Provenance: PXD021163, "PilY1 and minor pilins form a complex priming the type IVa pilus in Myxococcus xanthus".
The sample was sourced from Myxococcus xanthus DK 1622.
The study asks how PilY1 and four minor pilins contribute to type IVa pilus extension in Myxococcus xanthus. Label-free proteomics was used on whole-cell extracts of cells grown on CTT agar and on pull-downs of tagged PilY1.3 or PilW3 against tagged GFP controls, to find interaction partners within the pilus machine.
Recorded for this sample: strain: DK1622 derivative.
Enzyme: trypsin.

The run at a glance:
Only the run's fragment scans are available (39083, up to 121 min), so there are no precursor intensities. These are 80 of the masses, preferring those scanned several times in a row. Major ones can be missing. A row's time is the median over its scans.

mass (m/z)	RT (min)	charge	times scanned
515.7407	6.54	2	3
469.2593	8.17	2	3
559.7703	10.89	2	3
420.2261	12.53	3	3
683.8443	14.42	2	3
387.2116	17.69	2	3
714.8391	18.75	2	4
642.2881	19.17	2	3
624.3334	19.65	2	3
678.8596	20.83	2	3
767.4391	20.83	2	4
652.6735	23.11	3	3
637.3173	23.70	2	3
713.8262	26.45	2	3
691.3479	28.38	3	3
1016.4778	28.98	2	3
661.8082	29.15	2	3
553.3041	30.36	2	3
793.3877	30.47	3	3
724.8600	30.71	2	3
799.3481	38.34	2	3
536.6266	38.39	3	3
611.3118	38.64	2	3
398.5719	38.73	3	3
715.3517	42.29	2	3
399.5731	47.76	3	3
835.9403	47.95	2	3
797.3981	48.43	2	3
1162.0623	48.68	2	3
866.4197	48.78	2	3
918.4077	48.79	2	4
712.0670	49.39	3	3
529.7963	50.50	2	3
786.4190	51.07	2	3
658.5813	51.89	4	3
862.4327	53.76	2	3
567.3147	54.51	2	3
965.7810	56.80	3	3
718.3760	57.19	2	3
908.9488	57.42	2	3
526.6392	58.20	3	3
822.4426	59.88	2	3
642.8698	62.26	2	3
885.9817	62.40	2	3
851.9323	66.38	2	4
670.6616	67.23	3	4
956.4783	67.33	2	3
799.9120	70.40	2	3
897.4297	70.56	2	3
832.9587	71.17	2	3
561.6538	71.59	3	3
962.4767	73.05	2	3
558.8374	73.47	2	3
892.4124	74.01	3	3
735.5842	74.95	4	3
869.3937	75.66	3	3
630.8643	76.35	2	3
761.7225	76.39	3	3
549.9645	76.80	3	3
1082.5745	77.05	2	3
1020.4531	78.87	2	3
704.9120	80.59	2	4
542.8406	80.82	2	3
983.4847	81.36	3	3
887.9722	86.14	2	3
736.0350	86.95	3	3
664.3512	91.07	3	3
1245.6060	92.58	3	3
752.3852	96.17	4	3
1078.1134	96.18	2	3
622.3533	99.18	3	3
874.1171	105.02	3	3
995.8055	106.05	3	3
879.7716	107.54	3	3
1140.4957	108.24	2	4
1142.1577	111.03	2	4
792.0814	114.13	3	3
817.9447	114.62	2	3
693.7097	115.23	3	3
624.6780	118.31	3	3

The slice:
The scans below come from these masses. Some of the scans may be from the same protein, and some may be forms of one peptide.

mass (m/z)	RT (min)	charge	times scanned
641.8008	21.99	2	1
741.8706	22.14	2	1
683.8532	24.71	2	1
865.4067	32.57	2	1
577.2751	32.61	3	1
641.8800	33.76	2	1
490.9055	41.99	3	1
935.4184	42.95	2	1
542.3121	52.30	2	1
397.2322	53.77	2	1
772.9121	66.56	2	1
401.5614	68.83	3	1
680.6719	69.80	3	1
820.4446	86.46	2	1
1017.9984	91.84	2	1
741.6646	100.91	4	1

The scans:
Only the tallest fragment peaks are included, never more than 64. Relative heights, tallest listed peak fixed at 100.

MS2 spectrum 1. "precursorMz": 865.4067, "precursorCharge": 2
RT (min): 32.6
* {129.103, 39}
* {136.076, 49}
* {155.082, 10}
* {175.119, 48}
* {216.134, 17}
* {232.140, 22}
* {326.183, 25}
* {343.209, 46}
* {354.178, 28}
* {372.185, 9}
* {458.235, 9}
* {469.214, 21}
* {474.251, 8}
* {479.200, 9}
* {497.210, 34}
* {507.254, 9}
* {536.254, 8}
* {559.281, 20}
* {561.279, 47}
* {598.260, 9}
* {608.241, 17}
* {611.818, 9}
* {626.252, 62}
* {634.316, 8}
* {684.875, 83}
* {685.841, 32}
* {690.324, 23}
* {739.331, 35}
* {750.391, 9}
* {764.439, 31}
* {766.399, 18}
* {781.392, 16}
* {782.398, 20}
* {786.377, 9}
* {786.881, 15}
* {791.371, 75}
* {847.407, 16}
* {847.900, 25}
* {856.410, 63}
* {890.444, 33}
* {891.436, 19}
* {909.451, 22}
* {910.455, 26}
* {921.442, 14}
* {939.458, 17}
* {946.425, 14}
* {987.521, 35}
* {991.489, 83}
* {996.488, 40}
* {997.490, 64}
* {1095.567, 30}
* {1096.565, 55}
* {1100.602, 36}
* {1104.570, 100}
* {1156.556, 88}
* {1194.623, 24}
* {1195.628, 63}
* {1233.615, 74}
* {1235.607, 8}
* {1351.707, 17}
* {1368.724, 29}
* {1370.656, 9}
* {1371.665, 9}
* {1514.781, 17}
Peak identities:
  175.119 y1
  343.209 y3
  474.251 y4
  561.279 y5
  690.324 y6
  791.371 y7
  890.444 y8
  991.489 y9
  1104.570 y10
  1233.615 y11
  685.841 y12²⁺
  786.377 y15²⁺
  497.210 b6
  626.252 b7
  739.331 b8
  939.458 b10
  326.183 y3-NH3
  479.200 b6-H2O
  608.241 b7-H2O
  921.442 b10-H2O
  469.214 a6
  598.260 a7
  856.410 prec-H2O²⁺
  786.881 y15²⁺ M+1
Peptide: GTGGSHELTVTESMPAR (strong)

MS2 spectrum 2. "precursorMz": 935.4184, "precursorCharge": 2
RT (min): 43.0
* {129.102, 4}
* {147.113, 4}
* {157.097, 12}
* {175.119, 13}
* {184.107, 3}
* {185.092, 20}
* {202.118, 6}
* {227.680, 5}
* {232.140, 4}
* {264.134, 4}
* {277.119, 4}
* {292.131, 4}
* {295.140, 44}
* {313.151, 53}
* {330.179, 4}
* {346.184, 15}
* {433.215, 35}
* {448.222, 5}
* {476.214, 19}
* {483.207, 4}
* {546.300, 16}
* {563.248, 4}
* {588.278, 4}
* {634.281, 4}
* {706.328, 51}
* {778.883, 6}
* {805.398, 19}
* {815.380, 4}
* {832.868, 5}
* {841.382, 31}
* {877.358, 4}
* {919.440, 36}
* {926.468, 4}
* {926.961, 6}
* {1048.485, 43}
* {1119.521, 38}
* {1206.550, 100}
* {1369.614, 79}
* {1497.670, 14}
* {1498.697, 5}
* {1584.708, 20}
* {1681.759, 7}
Peak identities:
  175.119 y1
  232.140 y2
  346.184 y4
  433.215 y5
  546.300 y6
  706.328 y7
  805.398 y8
  919.440 y9
  1048.485 y10
  1119.521 y11
  1206.550 y12
  1369.614 y13
  1497.670 y14
  1584.708 y15
  1681.759 y16
  841.382 y16²⁺
  832.868 y16-NH3²⁺
  483.207 b5-H2O
  157.097 internal-PS-CO
  185.092 internal-PS
  264.134 internal-QY-CO
  292.131 internal-QY
  295.140 internal-PSQ-H2O
  313.151 internal-PSQ
  476.214 internal-PSQY
  563.248 internal-PSQYS
  634.281 internal-PSQYSA
Peptide: GMPSQYSAENVC[Carbamidomethyl]LSGGGR (very strong)

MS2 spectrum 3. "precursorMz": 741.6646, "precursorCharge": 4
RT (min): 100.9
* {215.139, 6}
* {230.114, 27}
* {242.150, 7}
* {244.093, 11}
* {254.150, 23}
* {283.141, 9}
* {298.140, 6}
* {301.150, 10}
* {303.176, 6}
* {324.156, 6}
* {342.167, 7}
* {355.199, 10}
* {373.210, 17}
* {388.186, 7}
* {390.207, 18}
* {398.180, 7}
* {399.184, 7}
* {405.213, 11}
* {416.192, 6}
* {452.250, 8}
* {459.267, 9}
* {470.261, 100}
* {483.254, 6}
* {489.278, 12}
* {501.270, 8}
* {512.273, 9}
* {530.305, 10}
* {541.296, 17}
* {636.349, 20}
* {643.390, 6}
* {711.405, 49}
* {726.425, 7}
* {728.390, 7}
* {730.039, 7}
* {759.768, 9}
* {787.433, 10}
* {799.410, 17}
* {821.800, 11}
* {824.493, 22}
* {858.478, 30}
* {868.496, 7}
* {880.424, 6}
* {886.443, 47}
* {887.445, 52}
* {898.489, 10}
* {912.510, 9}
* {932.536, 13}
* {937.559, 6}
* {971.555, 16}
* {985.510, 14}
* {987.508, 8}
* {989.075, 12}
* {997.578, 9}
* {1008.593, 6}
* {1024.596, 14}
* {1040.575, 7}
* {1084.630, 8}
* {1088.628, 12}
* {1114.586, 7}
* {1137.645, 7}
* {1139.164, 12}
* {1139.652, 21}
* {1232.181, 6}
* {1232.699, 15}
Peak identities:
  470.261 y4
  541.296 y5
  711.405 y7
  824.493 y8
  937.559 y9
  1008.593 y10
  1137.645 y11
  868.496 y17²⁺
  932.536 y18²⁺
  989.075 y19²⁺
  1024.596 y20²⁺
  1088.628 y21²⁺
  1139.164 y22²⁺
  759.768 y22³⁺
  1232.181 y23²⁺
  821.800 y23³⁺
  373.210 b4
  501.270 b5
  987.508 b9
  452.250 y4-H2O
  254.150 b3-H2O
  355.199 b4-H2O
  483.254 b5-H2O
  230.114 internal-TQ
  242.150 internal-IQ
  283.141 internal-ATQ-H2O
  301.150 internal-ATQ
  324.156 internal-PPE
  398.180 internal-TQW-H2O
  416.192 internal-TQW
Peptide: LSATQWTQAIQAARTAKEALLGLAPPEK (very strong)
Likely interfering peptide: QYLISSMGLDQVSYFVSQR/3 at m/z 741.04, with y2 303.176, y3 390.207, b3 405.213, y4 489.278, y5 636.349, y6 799.410, b8 880.424, y7 886.443, y8 985.510

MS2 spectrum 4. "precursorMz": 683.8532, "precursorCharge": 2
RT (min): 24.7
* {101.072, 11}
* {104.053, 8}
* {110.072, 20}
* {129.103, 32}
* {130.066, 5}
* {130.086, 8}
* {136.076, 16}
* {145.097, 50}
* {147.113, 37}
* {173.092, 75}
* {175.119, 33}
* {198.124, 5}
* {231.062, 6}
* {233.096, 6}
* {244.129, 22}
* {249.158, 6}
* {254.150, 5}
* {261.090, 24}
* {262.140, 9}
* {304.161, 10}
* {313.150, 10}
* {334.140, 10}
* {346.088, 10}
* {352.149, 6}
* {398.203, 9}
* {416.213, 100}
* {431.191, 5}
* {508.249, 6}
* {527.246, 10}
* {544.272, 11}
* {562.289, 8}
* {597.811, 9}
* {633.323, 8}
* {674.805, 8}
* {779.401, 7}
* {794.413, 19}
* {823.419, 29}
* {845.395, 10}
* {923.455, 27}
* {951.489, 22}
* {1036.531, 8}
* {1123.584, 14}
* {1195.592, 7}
Peak identities:
  147.113 y1
  262.140 y2
  416.213 y4
  544.272 y5
  794.413 y7
  923.455 y8
  1036.531 y9
  1123.584 y10
  562.289 y10²⁺
  597.811 y11²⁺
  633.323 y12²⁺
  173.092 b2
  244.129 b3
  823.419 b8
  951.489 b9
  129.103 y1-H2O
  130.086 y1-NH3
  398.203 y4-H2O
  527.246 y5-NH3
  313.150 b4-H2O
  145.097 a2
  508.249 internal-EHLQ
  101.072 imm Q
  110.072 imm H
Peptide: TAASLEHLQPGDK (very strong)

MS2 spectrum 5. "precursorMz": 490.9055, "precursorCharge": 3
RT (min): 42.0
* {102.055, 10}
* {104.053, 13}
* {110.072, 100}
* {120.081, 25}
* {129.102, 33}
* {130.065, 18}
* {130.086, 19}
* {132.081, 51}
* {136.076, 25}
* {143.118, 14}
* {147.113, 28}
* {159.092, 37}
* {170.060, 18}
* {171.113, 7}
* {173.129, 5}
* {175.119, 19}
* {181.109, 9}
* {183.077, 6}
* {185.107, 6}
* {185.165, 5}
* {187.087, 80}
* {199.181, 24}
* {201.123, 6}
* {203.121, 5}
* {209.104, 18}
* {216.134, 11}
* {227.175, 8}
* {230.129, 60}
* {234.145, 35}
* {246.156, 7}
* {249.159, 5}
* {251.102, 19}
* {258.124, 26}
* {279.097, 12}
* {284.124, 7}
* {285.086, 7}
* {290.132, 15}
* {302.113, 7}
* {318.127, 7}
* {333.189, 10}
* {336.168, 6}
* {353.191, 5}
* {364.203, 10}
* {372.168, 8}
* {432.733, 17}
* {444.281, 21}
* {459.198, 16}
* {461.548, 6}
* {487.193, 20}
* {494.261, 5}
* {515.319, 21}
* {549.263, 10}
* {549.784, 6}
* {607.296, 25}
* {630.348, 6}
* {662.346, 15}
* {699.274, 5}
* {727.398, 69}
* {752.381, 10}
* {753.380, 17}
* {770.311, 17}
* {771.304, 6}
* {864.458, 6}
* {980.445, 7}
Peak identities:
  147.113 y1
  234.145 y2
  444.281 y4
  515.319 y5
  630.348 y6
  727.398 y7
  364.203 y7²⁺
  864.458 y8
  432.733 y8²⁺
  549.784 y10²⁺
  607.296 y11²⁺
  258.124 b2
  129.102 y1-H2O
  130.086 y1-NH3
  216.134 y2-H2O
  249.159 y5-H2O²⁺
  230.129 a2
  173.129 internal-LS-CO
  181.109 internal-AH-CO
  201.123 internal-LS
  209.104 internal-AH
  251.102 internal-DY-CO
  279.097 internal-DY
  284.124 internal-PDA
  302.113 internal-WD
  372.168 internal-YAH
  487.193 internal-DYAH
  494.261 internal-PDAPL
  110.072 imm H
  136.076 imm Y
  159.092 imm W
Peptide: AWDYAHPDAPLSK (very strong)

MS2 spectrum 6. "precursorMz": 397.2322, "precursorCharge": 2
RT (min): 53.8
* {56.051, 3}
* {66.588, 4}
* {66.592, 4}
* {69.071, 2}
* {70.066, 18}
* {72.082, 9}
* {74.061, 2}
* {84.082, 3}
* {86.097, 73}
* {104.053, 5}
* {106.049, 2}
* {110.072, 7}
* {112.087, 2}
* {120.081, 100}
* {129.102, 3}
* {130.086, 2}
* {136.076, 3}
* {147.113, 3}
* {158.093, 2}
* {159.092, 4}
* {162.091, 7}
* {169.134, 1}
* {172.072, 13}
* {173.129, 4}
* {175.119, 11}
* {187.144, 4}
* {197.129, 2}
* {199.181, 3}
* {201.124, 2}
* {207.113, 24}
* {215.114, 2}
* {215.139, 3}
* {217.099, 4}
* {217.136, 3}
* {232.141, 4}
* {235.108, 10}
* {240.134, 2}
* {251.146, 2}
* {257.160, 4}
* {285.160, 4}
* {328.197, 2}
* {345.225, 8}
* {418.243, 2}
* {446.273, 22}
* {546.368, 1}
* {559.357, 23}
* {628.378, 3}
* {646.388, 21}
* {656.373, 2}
Peak identities:
  175.119 y1
  232.141 y2
  345.225 y3
  446.273 y4
  559.357 y5
  646.388 y6
  235.108 b2
  158.093 y1-NH3
  215.114 y2-NH3
  328.197 y3-NH3
  628.378 y6-H2O
  217.099 b2-H2O
  207.113 a2
  173.129 internal-SL-CO
  187.144 internal-LT-CO
  197.129 internal-LT-H2O
  201.124 internal-SL
  215.139 internal-LT
  74.061 imm T
  86.097 imm L/I
  112.087 imm R-NH3
  120.081 imm F
Peptide: FSLTLGR (very strong)

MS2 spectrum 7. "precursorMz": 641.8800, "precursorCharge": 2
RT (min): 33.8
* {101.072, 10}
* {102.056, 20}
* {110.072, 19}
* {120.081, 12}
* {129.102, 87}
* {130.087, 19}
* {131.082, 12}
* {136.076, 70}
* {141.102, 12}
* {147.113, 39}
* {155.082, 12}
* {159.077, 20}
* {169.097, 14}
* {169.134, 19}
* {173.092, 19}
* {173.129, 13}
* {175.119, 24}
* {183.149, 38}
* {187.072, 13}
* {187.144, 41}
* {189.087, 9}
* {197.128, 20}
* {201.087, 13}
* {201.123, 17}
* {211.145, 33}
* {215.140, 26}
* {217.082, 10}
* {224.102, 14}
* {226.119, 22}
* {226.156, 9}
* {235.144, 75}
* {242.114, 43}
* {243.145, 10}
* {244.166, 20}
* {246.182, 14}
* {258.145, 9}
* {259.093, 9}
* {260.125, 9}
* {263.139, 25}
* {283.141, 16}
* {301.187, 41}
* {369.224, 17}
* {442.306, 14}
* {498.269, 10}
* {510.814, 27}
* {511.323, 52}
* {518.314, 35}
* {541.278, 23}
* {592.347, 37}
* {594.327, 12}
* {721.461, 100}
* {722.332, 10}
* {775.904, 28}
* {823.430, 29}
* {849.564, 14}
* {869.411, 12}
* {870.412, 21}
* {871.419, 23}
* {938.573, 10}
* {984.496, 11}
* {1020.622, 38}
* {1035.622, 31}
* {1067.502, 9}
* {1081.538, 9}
Peak identities:
  147.113 y1
  244.166 y2
  301.187 y3
  511.323 y5
  721.461 y7
  849.564 y8
  1020.622 y10
  510.814 y10²⁺
  592.347 y11²⁺
  263.139 b2
  129.102 y1-H2O
  130.087 y1-NH3
  226.156 y2-H2O
  235.144 a2
  136.076 imm Y
Peptide: VYGNKPLPIGPK (very strong)

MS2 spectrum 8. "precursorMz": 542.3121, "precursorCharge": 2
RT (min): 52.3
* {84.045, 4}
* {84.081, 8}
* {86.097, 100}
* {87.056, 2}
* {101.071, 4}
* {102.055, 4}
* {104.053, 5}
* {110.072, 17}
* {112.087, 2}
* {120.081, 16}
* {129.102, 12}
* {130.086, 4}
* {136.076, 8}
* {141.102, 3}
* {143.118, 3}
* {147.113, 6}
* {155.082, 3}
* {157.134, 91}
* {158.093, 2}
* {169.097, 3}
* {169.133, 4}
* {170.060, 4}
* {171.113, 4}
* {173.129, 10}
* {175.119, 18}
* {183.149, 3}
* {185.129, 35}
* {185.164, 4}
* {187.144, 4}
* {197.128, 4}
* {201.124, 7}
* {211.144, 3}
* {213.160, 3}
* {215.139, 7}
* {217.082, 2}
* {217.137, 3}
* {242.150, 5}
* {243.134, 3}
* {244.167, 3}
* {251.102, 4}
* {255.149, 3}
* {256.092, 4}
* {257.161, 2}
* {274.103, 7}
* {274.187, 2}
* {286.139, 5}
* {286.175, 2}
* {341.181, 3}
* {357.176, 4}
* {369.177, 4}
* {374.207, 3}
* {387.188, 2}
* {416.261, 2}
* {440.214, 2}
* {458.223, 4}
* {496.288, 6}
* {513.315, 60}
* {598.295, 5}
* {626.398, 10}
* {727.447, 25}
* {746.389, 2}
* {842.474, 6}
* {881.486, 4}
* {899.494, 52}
Peak identities:
  175.119 y1
  416.261 y4
  513.315 y5
  257.161 y5²⁺
  626.398 y6
  727.447 y7
  842.474 y8
  899.494 y9
  185.129 b2
  242.150 b3
  357.176 b4
  458.223 b5
  158.093 y1-NH3
  496.288 y5-NH3
  881.486 y9-H2O
  440.214 b5-H2O
  157.134 a2
  141.102 internal-PA-CO
  143.118 internal-LG-CO
  169.097 internal-PA
  171.113 internal-LG
  183.149 internal-LP-CO
  187.144 internal-TL-CO
  197.128 internal-TL-H2O
  211.144 internal-LP
  215.139 internal-TL
  217.082 internal-DT
  256.092 internal-GDT-H2O
  274.103 internal-GDT
  286.139 internal-LGD
  387.188 internal-LGDT
  86.097 imm L/I
  112.087 imm R-NH3
Peptide: ALGDTLPAGLR (very strong)

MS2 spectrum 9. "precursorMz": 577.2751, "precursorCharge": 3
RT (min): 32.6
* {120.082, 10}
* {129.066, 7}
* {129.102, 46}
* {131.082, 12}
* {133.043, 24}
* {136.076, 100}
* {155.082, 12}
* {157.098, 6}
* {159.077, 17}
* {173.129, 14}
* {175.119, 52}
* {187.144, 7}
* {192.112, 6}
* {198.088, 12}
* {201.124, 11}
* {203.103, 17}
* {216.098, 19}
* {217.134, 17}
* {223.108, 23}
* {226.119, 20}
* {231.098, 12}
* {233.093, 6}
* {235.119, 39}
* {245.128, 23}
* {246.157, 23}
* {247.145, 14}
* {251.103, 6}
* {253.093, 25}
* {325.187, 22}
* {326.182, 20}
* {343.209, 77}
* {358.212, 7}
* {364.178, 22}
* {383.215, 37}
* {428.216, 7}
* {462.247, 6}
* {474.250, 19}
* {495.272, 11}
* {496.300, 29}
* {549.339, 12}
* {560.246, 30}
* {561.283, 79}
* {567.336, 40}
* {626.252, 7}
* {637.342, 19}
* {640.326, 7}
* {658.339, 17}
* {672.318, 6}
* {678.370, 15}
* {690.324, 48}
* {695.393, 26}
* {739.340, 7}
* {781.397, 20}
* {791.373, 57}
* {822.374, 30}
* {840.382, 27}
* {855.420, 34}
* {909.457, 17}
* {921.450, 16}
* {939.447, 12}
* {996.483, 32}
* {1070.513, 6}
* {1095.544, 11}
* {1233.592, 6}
The same neutral mass as scan 1, at another charge and at about the same time. Shared peaks include scan 1's b8, b10, y1, y3, y4, y5, y6 and y7.
Peak identities:
  175.119 y1
  246.157 y2
  343.209 y3
  474.250 y4
  561.283 y5
  690.324 y6
  791.373 y7
  159.077 b2
  216.098 b3
  626.252 b7
  739.340 b8
  840.382 b9
  939.447 b10
  326.182 y3-NH3
  672.318 y6-H2O
  198.088 b3-H2O
  822.374 b9-H2O
  921.450 b10-H2O
  131.082 a2
Peptide: GTGGSHELTVTESMPAR (very strong)
Likely interfering peptide: HPFLYSQC[Carbamidomethyl]QAIHAR/3 at m/z 576.62, with b2 235.119, y3 383.215, b4 495.272, y4 496.300, y5 567.336, b5 658.339, y6 695.393, y9 1070.513

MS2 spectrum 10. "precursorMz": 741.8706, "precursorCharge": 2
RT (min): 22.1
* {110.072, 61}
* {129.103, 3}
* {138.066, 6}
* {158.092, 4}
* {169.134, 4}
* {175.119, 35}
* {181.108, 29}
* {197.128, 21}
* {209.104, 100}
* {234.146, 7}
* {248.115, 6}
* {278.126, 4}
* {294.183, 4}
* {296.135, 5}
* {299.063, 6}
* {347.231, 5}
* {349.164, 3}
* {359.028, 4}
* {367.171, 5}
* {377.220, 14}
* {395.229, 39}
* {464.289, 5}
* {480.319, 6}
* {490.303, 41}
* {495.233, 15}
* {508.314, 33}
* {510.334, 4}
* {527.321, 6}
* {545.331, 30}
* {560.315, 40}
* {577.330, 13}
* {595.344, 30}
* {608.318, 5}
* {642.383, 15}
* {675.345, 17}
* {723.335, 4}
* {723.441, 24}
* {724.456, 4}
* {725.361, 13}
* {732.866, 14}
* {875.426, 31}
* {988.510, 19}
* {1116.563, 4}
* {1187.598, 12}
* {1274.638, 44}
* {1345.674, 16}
Peak identities: no assignments
Peptide: not identified

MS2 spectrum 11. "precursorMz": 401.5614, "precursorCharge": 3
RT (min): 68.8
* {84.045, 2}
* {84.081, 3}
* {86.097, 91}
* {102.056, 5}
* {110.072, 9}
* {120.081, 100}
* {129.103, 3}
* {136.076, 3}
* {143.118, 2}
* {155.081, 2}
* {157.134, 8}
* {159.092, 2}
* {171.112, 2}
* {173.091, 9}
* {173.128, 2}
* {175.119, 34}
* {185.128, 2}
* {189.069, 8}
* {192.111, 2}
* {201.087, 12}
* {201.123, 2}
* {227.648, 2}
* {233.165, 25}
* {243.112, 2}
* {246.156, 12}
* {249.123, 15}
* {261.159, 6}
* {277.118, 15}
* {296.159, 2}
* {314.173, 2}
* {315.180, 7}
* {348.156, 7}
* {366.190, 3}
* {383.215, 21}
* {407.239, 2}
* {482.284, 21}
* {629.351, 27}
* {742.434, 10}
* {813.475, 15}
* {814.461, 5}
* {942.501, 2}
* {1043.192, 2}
Peak identities:
  175.119 y1
  246.156 y2
  383.215 y3
  192.111 y3²⁺
  482.284 y4
  629.351 y5
  315.180 y5²⁺
  742.434 y6
  813.475 y7
  407.239 y7²⁺
  261.159 b2
  366.190 y3-NH3
  233.165 a2
  157.134 internal-AL-CO
  173.091 internal-EA-CO
  185.128 internal-AL
  201.087 internal-EA
  249.123 internal-FE-CO
  277.118 internal-FE
  296.159 internal-EAL-H2O
  314.173 internal-EAL
  348.156 internal-FEA
  84.045 imm E-H2O
  86.097 imm L/I
  102.056 imm E
  110.072 imm H
  120.081 imm F
Peptide: LFEALFVHAR (very strong)

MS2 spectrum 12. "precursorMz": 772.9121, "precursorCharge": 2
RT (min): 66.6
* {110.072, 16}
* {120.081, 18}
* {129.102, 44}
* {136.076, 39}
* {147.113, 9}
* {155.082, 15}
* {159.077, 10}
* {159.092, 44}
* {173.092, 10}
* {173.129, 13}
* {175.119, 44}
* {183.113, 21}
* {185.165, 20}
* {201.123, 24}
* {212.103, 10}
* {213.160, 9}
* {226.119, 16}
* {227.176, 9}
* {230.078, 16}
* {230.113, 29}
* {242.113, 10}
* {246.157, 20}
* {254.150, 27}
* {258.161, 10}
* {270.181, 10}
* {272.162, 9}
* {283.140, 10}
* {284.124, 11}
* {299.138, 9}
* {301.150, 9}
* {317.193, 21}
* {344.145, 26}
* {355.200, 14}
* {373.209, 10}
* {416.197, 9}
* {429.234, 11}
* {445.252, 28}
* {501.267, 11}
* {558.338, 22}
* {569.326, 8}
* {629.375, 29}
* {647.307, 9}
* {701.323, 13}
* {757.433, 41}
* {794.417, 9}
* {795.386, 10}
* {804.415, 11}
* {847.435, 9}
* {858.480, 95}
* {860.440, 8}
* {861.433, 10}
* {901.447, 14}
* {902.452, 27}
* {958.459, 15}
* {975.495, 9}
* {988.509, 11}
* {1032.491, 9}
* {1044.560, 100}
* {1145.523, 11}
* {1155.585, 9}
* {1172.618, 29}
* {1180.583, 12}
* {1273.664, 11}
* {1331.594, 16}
Peak identities:
  175.119 y1
  246.157 y2
  317.193 y3
  445.252 y4
  558.338 y5
  629.375 y6
  757.433 y7
  858.480 y8
  1044.560 y9
  1172.618 y10
  1273.664 y11
  201.123 b2
  272.162 b3
  373.209 b4
  501.267 b5
  1155.585 y10-NH3
  183.113 b2-H2O
  254.150 b3-H2O
  355.200 b4-H2O
  173.129 a2
  155.082 internal-AT-H2O
  159.077 internal-SA
  173.092 internal-AT
  212.103 internal-TQ-H2O
  230.113 internal-TQ
  283.140 internal-ATQ-H2O
  301.150 internal-ATQ
  159.092 imm W
Peptide: LSATQWTQAIQAAR (very strong)

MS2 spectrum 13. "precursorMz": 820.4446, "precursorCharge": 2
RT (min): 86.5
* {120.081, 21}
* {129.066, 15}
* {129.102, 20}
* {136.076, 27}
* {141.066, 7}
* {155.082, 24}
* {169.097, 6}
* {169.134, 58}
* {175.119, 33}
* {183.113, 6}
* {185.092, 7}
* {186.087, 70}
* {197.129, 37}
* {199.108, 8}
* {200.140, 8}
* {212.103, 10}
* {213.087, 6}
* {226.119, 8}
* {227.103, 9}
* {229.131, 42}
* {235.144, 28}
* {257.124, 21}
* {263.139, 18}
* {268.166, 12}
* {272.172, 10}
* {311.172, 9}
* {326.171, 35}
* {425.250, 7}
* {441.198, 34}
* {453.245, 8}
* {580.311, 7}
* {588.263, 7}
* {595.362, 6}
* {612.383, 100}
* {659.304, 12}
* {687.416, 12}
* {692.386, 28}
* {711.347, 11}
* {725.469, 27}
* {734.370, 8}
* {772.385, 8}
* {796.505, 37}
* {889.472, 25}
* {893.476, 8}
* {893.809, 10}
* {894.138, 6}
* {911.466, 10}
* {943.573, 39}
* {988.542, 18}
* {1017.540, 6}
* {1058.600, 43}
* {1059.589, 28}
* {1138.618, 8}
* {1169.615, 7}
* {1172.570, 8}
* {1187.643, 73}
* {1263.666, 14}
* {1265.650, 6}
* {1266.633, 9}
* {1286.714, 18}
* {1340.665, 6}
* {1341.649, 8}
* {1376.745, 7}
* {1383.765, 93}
Peak identities:
  175.119 y1
  612.383 y5
  725.469 y6
  796.505 y7
  943.573 y8
  1058.600 y9
  1187.643 y10
  1286.714 y11
  1383.765 y12
  692.386 y12²⁺
  129.066 b2
  186.087 b3
  257.124 b4
  453.245 b6
  595.362 y5-NH3
  229.131 a4
  425.250 a6
  169.097 internal-AP
  169.134 internal-PV-CO
  197.129 internal-PV
  226.119 internal-PQ
  268.166 internal-APV
  326.171 internal-PVE
  441.198 internal-PVED
  588.263 internal-PVEDF
  659.304 internal-PVEDFA
  120.081 imm F
Peptide: GAGAPVEDFALPQLVR (very strong)

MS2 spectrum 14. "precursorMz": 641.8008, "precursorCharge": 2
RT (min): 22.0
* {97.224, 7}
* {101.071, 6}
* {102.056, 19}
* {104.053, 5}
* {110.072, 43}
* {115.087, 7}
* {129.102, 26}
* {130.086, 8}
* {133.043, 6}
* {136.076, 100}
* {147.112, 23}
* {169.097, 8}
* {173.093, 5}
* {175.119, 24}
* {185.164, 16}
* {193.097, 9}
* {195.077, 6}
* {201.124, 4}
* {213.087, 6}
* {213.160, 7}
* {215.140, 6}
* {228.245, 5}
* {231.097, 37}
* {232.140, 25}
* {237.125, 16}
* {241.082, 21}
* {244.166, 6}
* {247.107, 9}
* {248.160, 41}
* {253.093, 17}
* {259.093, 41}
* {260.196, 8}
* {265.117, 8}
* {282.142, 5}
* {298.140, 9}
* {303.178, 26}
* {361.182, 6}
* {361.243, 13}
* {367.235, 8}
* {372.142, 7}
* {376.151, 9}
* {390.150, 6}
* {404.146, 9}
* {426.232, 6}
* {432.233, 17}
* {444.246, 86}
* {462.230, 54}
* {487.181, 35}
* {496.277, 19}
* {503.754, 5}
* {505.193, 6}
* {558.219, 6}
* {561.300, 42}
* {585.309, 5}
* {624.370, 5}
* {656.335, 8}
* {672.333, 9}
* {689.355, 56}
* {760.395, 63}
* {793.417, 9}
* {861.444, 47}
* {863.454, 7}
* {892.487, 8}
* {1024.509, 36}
Peak identities:
  175.119 y1
  232.140 y2
  361.182 y3
  462.230 y4
  561.300 y5
  689.355 y6
  760.395 y7
  861.444 y8
  1024.509 y9
  259.093 b2
  672.333 y6-NH3
  503.754 y9-H2O²⁺
  241.082 b2-H2O
  404.146 b3-H2O
  505.193 b4-H2O
  102.056 a1
  231.097 a2
  173.093 internal-TA
  201.124 internal-VT
  237.125 internal-YT-CO
  247.107 internal-YT-H2O
  265.117 internal-YT
  101.071 imm Q
  136.076 imm Y
Peptide: EEYTAQVTEGR (very strong)

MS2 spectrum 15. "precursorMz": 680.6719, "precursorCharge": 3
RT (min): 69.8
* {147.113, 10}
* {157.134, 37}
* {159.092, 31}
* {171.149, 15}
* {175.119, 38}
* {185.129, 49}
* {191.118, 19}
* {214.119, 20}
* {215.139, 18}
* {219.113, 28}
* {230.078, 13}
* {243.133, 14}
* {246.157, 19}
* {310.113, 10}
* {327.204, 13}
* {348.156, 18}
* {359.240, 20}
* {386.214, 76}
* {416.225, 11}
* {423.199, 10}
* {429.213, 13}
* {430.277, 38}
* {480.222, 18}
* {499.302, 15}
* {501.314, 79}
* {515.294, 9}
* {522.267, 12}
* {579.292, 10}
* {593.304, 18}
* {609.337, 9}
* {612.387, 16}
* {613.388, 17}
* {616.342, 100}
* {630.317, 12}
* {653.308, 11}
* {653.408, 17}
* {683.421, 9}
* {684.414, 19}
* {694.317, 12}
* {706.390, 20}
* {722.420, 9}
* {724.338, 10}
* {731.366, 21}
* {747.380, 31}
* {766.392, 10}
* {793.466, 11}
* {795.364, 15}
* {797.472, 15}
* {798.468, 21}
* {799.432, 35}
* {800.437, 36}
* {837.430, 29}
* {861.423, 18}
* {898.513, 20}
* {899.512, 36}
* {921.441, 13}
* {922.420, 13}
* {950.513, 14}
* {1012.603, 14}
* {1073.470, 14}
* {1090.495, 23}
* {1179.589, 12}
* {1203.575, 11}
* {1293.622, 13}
Peak identities:
  175.119 y1
  246.157 y2
  359.240 y3
  430.277 y4
  501.314 y5
  616.342 y6
  747.380 y7
  861.423 y8
  1090.495 y11
  1203.575 y12
  185.129 b2
  593.304 b6
  706.390 b7
  837.430 b8
  950.513 b9
  1179.589 b12
  1293.622 b13
  1073.470 y11-NH3
  157.134 a2
  230.078 internal-DN
  310.113 internal-GDH
  327.204 internal-AALA
  423.199 internal-GDHL
Peptide: LAVGDHLMLGGDNMDAALAR (very strong)
Likely interfering peptide: FAELTNALIPGGR/2 at m/z 679.88, with b2 219.113, b3 348.156, y4 386.214, y5 499.302, y6 612.387, y7 683.421, y9 898.513

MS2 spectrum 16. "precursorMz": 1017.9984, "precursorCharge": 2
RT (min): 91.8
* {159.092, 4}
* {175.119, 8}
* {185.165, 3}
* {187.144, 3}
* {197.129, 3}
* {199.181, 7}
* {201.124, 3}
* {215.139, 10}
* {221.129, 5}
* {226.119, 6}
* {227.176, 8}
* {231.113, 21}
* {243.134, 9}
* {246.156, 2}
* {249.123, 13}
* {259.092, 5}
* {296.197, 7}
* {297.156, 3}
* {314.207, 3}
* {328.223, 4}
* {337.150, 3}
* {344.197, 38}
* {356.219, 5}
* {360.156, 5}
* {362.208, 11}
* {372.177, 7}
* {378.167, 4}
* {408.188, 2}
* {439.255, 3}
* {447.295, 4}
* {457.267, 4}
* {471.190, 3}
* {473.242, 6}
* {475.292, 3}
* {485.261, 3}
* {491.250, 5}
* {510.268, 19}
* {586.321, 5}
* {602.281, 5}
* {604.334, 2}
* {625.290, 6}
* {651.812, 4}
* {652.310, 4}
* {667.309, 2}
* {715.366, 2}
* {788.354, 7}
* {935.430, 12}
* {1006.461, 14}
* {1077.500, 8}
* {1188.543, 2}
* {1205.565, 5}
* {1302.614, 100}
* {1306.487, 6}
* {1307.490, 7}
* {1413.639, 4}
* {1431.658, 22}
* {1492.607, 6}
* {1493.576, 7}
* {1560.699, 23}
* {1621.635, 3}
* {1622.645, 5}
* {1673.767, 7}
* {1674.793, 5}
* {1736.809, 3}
Peak identities:
  175.119 y1
  246.156 y2
  510.268 y4
  625.290 y5
  788.354 y6
  935.430 y7
  1006.461 y8
  1077.500 y9
  1205.565 y10
  1302.614 y11
  651.812 y11²⁺
  1431.658 y12
  1560.699 y13
  1673.767 y14
  249.123 b2
  362.208 b3
  475.292 b4
  604.334 b5
  1188.543 y10-NH3
  1413.639 y12-H2O
  231.113 b2-H2O
  344.197 b3-H2O
  586.321 b5-H2O
  715.366 b6-H2O
  221.129 a2
  447.295 a4
  187.144 internal-TL-CO
  197.129 internal-TL-H2O
  199.181 internal-LL-CO
  215.139 internal-TL
  226.119 internal-PQ
  227.176 internal-LL
  243.134 internal-LE
  259.092 internal-EE
  297.156 internal-PQA
  328.223 internal-TLL
  356.219 internal-LLE
  372.177 internal-LEE
  457.267 internal-TLLE
  485.261 internal-LLEE
  652.310 y11²⁺ M+1
Peptide: FTLLEEPQAAFYDYTAR (very strong)

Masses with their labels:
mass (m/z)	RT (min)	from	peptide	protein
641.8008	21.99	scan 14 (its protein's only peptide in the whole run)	EEYTAQVTEGR	ABC transporter, periplasmic substrate-binding protein (Q1CYE4) (rests on one peptide)
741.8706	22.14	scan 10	unassigned	-
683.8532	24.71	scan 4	TAASLEHLQPGDK	Heat shock protein 70 family protein (Q1D1K0)
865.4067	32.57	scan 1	GTGGSHELTVTESMPAR	Heat shock protein 70 family protein (Q1D1K0)
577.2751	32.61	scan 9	GTGGSHELTVTESMPAR	Heat shock protein 70 family protein (Q1D1K0)
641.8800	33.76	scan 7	VYGNKPLPIGPK	Heat shock protein 70 family protein (Q1D1K0)
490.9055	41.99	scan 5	AWDYAHPDAPLSK	Heat shock protein 70 family protein (Q1D1K0)
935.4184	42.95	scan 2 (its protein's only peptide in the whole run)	GMPSQYSAENVC[Carbamidomethyl]LSGGGR	Aminotransferase, class I (Q1DC11) (rests on one peptide)
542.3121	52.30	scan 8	ALGDTLPAGLR	Heat shock protein 70 family protein (Q1D1K0)
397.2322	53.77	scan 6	FSLTLGR	Heat shock protein 70 family protein (Q1D1K0)
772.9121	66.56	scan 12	LSATQWTQAIQAAR	Heat shock protein 70 family protein (Q1D1K0)
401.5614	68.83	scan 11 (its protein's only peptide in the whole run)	LFEALFVHAR	Uncharacterized protein (Q1D4G7) (rests on one peptide)
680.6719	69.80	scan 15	LAVGDHLMLGGDNMDAALAR	Heat shock protein 70 family protein (Q1D1K0)
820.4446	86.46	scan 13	GAGAPVEDFALPQLVR	Heat shock protein 70 family protein (Q1D1K0)
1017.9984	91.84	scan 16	FTLLEEPQAAFYDYTAR	Heat shock protein 70 family protein (Q1D1K0)
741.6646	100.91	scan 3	LSATQWTQAIQAARTAKEALLGLAPPEK	Heat shock protein 70 family protein (Q1D1K0)

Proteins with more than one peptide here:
- Scans 1, 3, 4, 5, 6, 7, 8, 9, 12, 13, 15 and 16: 11 peptides of Heat shock protein 70 family protein (MXAN_5323, Q1D1K0). These scans cover residues 23-38, 140-152, 183-199, 243-262, 275-302, 506-512, 594-610, 621-632, 779-791 and 913-923 of its 925 residues.